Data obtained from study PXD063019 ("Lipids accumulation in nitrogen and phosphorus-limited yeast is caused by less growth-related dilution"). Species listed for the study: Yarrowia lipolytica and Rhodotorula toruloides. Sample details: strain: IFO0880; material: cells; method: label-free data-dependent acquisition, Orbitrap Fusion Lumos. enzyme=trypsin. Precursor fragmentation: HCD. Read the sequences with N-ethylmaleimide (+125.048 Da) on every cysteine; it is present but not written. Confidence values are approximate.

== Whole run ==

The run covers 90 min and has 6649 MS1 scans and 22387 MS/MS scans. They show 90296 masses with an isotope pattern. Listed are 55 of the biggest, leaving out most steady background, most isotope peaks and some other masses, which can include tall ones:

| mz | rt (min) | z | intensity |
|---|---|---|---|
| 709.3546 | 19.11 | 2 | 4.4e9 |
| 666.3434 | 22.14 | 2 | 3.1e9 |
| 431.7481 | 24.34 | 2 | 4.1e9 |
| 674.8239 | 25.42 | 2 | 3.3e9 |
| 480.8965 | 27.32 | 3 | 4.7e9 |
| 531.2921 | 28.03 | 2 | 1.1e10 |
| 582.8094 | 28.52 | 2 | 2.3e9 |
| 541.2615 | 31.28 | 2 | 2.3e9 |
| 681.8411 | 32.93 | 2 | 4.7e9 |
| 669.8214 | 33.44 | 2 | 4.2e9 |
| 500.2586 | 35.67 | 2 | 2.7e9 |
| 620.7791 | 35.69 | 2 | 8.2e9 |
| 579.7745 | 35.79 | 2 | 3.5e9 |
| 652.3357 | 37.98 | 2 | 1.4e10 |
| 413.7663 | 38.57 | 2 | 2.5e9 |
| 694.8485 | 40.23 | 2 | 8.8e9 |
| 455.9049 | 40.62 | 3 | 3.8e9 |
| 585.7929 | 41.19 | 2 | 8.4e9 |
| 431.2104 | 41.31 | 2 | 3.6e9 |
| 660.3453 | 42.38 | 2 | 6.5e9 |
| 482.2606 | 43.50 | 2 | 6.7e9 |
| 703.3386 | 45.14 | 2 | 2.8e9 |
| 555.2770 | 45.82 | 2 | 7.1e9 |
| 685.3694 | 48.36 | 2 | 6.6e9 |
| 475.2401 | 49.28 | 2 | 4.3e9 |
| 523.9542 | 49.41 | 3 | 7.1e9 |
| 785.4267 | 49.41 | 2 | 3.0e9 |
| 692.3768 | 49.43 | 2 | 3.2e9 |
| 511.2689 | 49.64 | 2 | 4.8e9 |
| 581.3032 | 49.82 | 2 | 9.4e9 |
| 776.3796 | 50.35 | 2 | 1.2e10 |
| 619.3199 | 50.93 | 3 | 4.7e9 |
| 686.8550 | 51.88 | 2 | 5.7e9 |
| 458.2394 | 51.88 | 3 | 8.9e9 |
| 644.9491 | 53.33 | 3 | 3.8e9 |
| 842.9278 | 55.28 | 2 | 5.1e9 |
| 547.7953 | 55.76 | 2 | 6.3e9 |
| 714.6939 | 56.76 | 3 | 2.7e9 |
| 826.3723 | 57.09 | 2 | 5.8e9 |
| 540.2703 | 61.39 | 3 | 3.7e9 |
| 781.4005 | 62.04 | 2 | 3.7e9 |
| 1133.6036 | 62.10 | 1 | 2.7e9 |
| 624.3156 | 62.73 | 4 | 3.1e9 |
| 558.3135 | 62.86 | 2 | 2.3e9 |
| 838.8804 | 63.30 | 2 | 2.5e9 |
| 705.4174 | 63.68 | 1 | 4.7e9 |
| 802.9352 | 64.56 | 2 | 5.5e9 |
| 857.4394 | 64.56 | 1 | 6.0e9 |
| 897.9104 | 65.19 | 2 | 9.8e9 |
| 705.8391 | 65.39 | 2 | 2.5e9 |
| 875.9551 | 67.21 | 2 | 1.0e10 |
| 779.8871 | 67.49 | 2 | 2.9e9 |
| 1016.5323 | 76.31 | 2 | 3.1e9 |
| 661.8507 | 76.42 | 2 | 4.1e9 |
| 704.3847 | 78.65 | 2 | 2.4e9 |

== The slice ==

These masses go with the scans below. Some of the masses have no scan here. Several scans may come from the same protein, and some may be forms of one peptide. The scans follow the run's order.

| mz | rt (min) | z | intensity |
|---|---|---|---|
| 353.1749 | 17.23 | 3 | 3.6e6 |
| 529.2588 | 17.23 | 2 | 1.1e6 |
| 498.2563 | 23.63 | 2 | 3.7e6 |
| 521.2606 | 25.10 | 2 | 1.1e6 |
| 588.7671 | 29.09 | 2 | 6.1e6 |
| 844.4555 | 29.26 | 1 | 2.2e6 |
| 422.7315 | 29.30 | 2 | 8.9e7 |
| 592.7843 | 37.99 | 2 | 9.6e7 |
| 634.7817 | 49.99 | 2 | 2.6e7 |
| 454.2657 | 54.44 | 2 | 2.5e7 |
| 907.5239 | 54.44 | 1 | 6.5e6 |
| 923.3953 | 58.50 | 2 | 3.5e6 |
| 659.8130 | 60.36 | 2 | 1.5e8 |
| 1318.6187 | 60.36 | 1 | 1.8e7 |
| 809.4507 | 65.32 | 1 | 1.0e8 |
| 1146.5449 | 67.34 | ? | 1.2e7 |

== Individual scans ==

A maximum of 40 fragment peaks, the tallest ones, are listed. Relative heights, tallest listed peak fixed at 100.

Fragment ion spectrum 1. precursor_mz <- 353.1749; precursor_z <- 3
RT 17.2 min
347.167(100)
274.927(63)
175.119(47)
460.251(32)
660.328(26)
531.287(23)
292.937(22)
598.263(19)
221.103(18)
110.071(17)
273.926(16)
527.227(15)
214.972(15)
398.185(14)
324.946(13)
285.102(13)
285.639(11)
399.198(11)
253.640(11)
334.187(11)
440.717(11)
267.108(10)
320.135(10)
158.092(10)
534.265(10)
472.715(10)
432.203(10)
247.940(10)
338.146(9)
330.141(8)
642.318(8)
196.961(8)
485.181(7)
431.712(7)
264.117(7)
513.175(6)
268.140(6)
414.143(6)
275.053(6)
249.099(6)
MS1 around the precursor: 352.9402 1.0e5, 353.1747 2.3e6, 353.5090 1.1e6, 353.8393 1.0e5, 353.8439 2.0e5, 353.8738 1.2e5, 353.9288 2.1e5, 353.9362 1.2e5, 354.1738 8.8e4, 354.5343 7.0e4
Putative peptide: LM[Oxidation]HEAIGDR, firm
From: GMP synthase [glutamine-hydrolyzing] (AAT19DRAFT_15756, A0A2T0A4T3)
Matched peaks: 110.071 [imm(H)]; 158.092 [y1-17]; 175.119 [y1]; 249.099 [internal HE-18]; 264.117 [b4^2]; 267.108 [internal HE]; 285.102 [internal M[Oxidation]H]; 320.135 [internal HEA-18]; 330.141 [y3-17]; 334.187 [b3-64]; 338.146 [internal HEA]; 347.167 [y3]; 398.185 [b3]; 399.198 [y7^2]; 414.143 [internal M[Oxidation]HE]; 440.717 [y8-64^2]; 460.251 [y4]; 472.715 [y8^2]; 485.181 [internal M[Oxidation]HEA]; 527.227 [b4]; 531.287 [y5]; 534.265 [b5-64]; 598.263 [b5]; 642.318 [y6-18]; 660.328 [y6]

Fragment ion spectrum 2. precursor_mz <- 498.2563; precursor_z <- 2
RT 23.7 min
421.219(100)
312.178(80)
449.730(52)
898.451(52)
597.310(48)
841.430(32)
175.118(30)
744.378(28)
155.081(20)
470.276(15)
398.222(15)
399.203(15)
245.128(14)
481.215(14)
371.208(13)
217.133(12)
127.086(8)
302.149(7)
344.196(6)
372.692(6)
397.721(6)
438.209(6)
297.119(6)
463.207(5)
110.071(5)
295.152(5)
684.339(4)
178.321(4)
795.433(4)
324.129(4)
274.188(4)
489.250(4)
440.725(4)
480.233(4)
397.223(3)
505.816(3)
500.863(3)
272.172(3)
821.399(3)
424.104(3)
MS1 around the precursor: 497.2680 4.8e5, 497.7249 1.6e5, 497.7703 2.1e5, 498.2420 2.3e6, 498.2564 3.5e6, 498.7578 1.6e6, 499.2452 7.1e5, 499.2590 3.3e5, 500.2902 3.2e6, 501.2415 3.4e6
Putative peptide: PGPFVGEHR, firm
From: Adenylyl cyclase-associated protein (AAT19DRAFT_15337, A0A2T0A6Z2)
Matched peaks: 110.071 [imm(H)]; 127.086 [a2]; 155.081 [b2]; 175.118 [y1]; 217.133 [internal PF-28]; 245.128 [internal PF]; 295.152 [y2-17]; 302.149 [internal GPF]; 312.178 [y2]; 324.129 [internal GEH]; 344.196 [internal PFV]; 371.208 [a4]; 372.692 [y6^2]; 399.203 [b4]; 421.219 [y7^2]; 440.725 [y8-18^2]; 449.730 [y8^2]; 480.233 [y4-18]; 481.215 [y4-17]; 489.250 [parent-18^2]; 597.310 [y5]; 684.339 [b7]; 744.378 [y6]; 821.399 [b8]; 841.430 [y7]; 898.451 [y8]

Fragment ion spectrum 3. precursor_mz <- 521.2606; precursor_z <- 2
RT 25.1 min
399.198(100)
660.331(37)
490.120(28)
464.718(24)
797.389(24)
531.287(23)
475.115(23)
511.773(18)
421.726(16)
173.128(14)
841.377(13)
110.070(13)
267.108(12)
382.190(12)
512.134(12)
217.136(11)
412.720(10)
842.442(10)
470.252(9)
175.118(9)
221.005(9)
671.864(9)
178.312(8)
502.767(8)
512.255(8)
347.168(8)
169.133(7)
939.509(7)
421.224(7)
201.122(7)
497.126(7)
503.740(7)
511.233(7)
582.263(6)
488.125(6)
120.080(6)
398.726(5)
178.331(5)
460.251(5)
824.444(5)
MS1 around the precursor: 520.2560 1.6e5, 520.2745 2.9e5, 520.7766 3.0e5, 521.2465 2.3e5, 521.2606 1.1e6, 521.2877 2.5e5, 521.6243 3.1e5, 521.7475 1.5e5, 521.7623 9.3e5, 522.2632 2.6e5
Compared with scan 1, this peptide measures about 16.00 Da lighter. Shared peaks include scan 1's y1, y3, y4, y5, y6 and y7^2. Moved by the same mass, divided by the ion's charge: scan 1's b3 to 382.190, b4 to 511.233, y8^2 to 464.718.
Putative peptide: LMHEAIGDR, firm
From: GMP synthase [glutamine-hydrolyzing] (AAT19DRAFT_15756, A0A2T0A4T3)
Matched peaks: 110.070 [imm(H)]; 175.118 [y1]; 217.136 [a2]; 267.108 [internal HE]; 347.168 [y3]; 382.190 [b3]; 399.198 [y7^2]; 460.251 [y4]; 464.718 [y8^2]; 511.233 [b4]; 512.255 [parent-18^2]; 531.287 [y5]; 660.331 [y6]; 797.389 [y7]

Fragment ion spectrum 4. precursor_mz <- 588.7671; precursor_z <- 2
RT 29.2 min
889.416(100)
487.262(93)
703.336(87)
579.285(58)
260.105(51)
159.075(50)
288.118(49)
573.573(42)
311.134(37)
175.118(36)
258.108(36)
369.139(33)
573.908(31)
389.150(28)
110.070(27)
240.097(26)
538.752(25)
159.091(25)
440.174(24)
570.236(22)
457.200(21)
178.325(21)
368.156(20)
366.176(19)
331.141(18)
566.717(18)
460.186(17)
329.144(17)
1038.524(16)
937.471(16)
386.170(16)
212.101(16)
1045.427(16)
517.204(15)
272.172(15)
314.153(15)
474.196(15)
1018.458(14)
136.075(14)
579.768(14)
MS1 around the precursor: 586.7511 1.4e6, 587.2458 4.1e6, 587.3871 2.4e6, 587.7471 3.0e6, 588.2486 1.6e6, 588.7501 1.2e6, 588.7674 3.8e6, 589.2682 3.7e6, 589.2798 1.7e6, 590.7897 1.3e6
Putative peptide: TGEWDTPTNR, good
From: FGENESH: predicted gene_5.471 protein (FGENESH: predicted gene_5.471, A0A0K3CEW5)
Matched peaks: 159.075 [b2]; 159.091 [imm(W)]; 175.118 [y1]; 288.118 [b3]; 474.196 [b4]; 487.262 [y4]; 703.336 [y6]; 889.416 [y7]; 1018.458 [y8]

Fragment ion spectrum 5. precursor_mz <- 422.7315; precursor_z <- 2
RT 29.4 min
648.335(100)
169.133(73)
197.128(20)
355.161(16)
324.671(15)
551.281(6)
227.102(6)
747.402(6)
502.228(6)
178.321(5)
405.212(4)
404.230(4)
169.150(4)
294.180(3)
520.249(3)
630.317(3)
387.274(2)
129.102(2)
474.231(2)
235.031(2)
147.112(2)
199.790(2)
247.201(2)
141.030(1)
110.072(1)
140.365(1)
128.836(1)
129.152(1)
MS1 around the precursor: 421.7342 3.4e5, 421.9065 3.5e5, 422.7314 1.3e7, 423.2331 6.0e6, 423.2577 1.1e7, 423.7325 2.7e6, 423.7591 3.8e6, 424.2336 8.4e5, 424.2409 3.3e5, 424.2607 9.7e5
Putative peptide: PVPEQFK, firm
From: Adenylyl cyclase-associated protein (AAT19DRAFT_15337, A0A2T0A6Z2)
Matched peaks: 129.102 [y1-18]; 147.112 [y1]; 169.133 [a2]; 197.128 [b2]; 227.102 [internal PE]; 294.180 [b3]; 324.671 [y5^2]; 355.161 [internal PEQ]; 404.230 [y3-18]; 405.212 [b4-18]; 502.228 [internal PEQF]; 551.281 [b5]; 630.317 [y5-18]; 648.335 [y5]; 747.402 [y6]

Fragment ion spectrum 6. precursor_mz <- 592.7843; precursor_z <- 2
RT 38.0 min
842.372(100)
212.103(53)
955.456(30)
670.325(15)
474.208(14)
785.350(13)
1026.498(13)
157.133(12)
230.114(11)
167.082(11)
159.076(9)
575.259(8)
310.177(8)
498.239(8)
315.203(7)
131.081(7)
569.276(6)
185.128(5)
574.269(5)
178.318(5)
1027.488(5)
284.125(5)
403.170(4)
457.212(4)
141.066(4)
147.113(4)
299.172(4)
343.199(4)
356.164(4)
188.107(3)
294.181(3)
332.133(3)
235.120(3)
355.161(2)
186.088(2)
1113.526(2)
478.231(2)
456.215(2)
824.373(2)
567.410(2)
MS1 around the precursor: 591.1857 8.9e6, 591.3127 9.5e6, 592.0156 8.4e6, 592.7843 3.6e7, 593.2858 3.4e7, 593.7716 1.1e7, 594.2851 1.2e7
Putative peptide: ASALGDTAGMYK, firm
From: Enzyme activator (FGENESH: predicted gene_10.77, A0A0K3CIA8)
Matched peaks: 131.081 [a2]; 141.066 [b2-18]; 147.113 [y1]; 157.133 [internal AL-28]; 159.076 [b2]; 185.128 [internal AL]; 212.103 [b3-18]; 230.114 [b3]; 310.177 [y2]; 315.203 [a4]; 343.199 [b4]; 478.231 [y9^2]; 498.239 [y4]; 569.276 [y5]; 670.325 [y6]; 785.350 [y7]; 842.372 [y8]; 955.456 [y9]; 1026.498 [y10]; 1113.526 [y11]

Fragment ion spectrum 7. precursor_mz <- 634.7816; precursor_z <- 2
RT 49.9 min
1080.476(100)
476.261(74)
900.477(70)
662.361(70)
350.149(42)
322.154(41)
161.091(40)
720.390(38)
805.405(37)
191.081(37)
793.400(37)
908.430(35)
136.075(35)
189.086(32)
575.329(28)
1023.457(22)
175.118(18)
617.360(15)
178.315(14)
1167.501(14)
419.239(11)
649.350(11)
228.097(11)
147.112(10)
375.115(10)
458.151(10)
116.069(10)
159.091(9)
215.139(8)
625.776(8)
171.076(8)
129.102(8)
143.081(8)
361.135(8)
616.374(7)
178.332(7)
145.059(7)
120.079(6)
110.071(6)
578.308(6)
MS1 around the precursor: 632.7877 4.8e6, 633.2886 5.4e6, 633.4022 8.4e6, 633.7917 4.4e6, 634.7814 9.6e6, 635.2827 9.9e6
Putative peptide: TSGDDMSVGPFR, firm
From: FGENESH: predicted gene_5.471 protein (FGENESH: predicted gene_5.471, A0A0K3CEW5)
Matched peaks: 120.079 [imm(F)]; 145.059 [internal SG]; 161.091 [a2]; 171.076 [b2-18]; 175.118 [y1]; 189.086 [b2]; 228.097 [b3-18]; 361.135 [b4]; 375.115 [internal SGDD]; 419.239 [y3]; 458.151 [b5-18]; 476.261 [y4]; 575.329 [y5]; 625.776 [parent-18^2]; 662.361 [y6]; 793.400 [y7]; 908.430 [y8]; 1023.457 [y9]; 1080.476 [y10]; 1167.501 [y11]

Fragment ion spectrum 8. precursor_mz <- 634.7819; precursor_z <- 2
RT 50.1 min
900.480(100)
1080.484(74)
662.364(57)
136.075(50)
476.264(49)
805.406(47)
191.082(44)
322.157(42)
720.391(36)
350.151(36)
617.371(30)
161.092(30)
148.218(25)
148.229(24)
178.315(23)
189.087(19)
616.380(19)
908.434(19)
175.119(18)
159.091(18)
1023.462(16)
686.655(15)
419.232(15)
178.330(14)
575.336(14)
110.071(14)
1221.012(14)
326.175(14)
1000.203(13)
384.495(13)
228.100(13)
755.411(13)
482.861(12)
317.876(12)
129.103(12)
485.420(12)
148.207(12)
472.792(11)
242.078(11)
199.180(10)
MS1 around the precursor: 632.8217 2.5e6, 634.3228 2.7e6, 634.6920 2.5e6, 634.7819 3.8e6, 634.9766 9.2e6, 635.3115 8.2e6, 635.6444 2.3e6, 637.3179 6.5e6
Same precursor as scan 7 and at about the same time. Recurring here: scan 7's b2, y1, y4, y5, y6, y8, y9 and y10.
Putative peptide: TSGDDMSVGPFR, firm
From: FGENESH: predicted gene_5.471 protein (FGENESH: predicted gene_5.471, A0A0K3CEW5)
Matched peaks: 161.092 [a2]; 175.119 [y1]; 189.087 [b2]; 228.100 [b3-18]; 476.264 [y4]; 575.336 [y5]; 662.364 [y6]; 908.434 [y8]; 1023.462 [y9]; 1080.484 [y10]

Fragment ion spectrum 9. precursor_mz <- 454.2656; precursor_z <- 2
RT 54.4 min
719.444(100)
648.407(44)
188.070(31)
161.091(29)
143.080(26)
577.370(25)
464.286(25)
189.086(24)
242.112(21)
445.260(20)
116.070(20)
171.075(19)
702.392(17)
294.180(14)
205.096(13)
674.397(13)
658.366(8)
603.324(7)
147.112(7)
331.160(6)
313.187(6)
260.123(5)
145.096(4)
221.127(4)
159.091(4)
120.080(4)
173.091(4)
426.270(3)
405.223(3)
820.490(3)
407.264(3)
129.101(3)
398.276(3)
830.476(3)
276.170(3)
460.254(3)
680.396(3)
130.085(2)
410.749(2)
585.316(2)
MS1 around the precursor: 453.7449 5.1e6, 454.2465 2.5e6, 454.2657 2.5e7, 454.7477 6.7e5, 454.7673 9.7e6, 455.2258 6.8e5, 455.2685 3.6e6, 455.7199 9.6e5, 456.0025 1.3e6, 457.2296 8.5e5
Putative peptide: STAAIGLFK, firm
From: BY PROTMAP: gi|472582556|gb|EMS20234.1| zinc-binding oxidoreductase [Rhodosporidium toruloides NP11] gi|647399124|emb|CDR43607.1| RHTO0S08e03422g1_1 [Rhodosporidium toruloides] (FGENESH: predicted gene_5.398, A0A0K3CEK0)
Matched peaks: 120.080 [imm(F)]; 129.101 [y1-18]; 130.085 [y1-17]; 143.080 [internal AA]; 145.096 [internal TA-28]; 147.112 [y1]; 161.091 [a2]; 171.075 [b2-18]; 173.091 [internal TA]; 189.086 [b2]; 242.112 [b3-18]; 260.123 [b3]; 276.170 [y2-18]; 294.180 [y2]; 313.187 [internal AAIG]; 331.160 [b4]; 407.264 [y3]; 410.749 [y8^2]; 445.260 [parent-18^2]; 464.286 [y4]; 577.370 [y5]; 648.407 [y6]; 719.444 [y7]; 820.490 [y8]

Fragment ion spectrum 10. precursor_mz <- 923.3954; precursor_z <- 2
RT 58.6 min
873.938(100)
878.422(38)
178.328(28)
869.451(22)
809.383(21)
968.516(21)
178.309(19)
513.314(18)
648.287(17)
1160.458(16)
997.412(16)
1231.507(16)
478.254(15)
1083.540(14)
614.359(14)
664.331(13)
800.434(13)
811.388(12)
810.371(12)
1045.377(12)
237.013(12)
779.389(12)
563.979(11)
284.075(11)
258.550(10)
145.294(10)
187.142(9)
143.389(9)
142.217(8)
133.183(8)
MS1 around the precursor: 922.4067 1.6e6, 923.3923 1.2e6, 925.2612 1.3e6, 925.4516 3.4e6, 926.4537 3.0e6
Putative peptide: TLCATAYGEDSDFAEK, tentative
From: BY PROTMAP: gi|472582556|gb|EMS20234.1| zinc-binding oxidoreductase [Rhodosporidium toruloides NP11] gi|647399124|emb|CDR43607.1| RHTO0S08e03422g1_1 [Rhodosporidium toruloides] (FGENESH: predicted gene_5.398, A0A0K3CEK0), if the peptide is right
Matched peaks: 187.142 [a2]; 997.412 [y9]; 1160.458 [y10]; 1231.507 [y11]

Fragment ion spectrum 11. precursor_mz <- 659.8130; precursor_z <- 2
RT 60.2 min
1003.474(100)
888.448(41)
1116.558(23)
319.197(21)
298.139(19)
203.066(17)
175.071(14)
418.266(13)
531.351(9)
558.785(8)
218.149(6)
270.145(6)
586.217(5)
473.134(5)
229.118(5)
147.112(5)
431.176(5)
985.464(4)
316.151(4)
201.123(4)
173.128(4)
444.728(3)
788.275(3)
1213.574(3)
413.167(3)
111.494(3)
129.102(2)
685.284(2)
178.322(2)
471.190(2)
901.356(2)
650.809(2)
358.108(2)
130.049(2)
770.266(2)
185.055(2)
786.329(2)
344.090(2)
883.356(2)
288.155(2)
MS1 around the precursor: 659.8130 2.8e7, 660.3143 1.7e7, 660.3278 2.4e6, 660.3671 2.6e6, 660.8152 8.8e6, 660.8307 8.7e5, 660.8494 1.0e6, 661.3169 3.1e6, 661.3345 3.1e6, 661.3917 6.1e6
Putative peptide: DSLDCEIVTAK, firm
From: Adenylyl cyclase-associated protein (AAT19DRAFT_15337, A0A2T0A6Z2)
Matched peaks: 129.102 [y1-18]; 147.112 [y1]; 175.071 [a2]; 185.055 [b2-18]; 201.123 [y2-17]; 203.066 [b2]; 218.149 [y2]; 229.118 [internal LD]; 288.155 [a3]; 298.139 [b3-18]; 316.151 [b3]; 319.197 [y3]; 344.090 [internal DC]; 358.108 [internal CE]; 413.167 [b4-18]; 418.266 [y4]; 431.176 [b4]; 444.728 [y7^2]; 471.190 [internal CEI]; 473.134 [internal DCE]; 531.351 [y5]; 558.785 [y9^2]; 586.217 [internal LDCE]; 650.809 [parent-18^2]; 770.266 [b6-18]; 788.275 [b6]; 883.356 [b7-18]; 888.448 [y7]; 901.356 [b7]; 985.464 [y8-18]; 1003.474 [y8]; 1116.558 [y9]

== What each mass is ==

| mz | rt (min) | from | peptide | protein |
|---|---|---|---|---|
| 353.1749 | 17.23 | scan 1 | LM[Oxidation]HEAIGDR | GMP synthase [glutamine-hydrolyzing] (A0A2T0A4T3) |
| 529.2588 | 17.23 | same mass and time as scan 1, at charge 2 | LM[Oxidation]HEAIGDR | GMP synthase [glutamine-hydrolyzing] (A0A2T0A4T3) |
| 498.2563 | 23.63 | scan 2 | PGPFVGEHR | Adenylyl cyclase-associated protein (A0A2T0A6Z2) |
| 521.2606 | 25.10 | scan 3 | LMHEAIGDR | GMP synthase [glutamine-hydrolyzing] (A0A2T0A4T3) |
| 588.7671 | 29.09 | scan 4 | TGEWDTPTNR | FGENESH: predicted gene_5.471 protein (A0A0K3CEW5) |
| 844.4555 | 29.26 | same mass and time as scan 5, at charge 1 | PVPEQFK | Adenylyl cyclase-associated protein (A0A2T0A6Z2) |
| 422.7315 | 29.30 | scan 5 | PVPEQFK | Adenylyl cyclase-associated protein (A0A2T0A6Z2) |
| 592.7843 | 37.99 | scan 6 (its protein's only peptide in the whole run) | ASALGDTAGMYK | Enzyme activator (A0A0K3CIA8) (rests on one peptide) |
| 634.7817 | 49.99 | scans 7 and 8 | TSGDDMSVGPFR | FGENESH: predicted gene_5.471 protein (A0A0K3CEW5) |
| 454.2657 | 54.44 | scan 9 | STAAIGLFK | BY PROTMAP: gi|472582556|gb|EMS20234.1| zinc-binding oxidoreductase [Rhodosporidium toruloides NP11] gi|647399124|emb|CDR43607.1| RHTO0S08e03422g1_1 [Rhodosporidium toruloides] (A0A0K3CEK0) |
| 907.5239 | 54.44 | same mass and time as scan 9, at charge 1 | STAAIGLFK | BY PROTMAP: gi|472582556|gb|EMS20234.1| zinc-binding oxidoreductase [Rhodosporidium toruloides NP11] gi|647399124|emb|CDR43607.1| RHTO0S08e03422g1_1 [Rhodosporidium toruloides] (A0A0K3CEK0) |
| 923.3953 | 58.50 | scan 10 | TLCATAYGEDSDFAEK (uncertain) | BY PROTMAP: gi|472582556|gb|EMS20234.1| zinc-binding oxidoreductase [Rhodosporidium toruloides NP11] gi|647399124|emb|CDR43607.1| RHTO0S08e03422g1_1 [Rhodosporidium toruloides] (A0A0K3CEK0), if the peptide is right |
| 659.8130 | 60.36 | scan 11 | DSLDCEIVTAK | Adenylyl cyclase-associated protein (A0A2T0A6Z2) |
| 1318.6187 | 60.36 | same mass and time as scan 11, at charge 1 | DSLDCEIVTAK | Adenylyl cyclase-associated protein (A0A2T0A6Z2) |
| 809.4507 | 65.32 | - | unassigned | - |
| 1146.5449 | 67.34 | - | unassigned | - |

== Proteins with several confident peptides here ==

- Scans 2, 5 and 11: 3 peptides of Adenylyl cyclase-associated protein (AAT19DRAFT_15337, A0A2T0A6Z2). These scans cover residues 190-198, 470-480 and 502-508 of its 525 residues.
- Scans 4, 7 and 8: 2 peptides of FGENESH: predicted gene_5.471 protein (FGENESH: predicted gene_5.471, A0A0K3CEW5). These scans cover residues 28-37 and 513-524 of its 664 residues.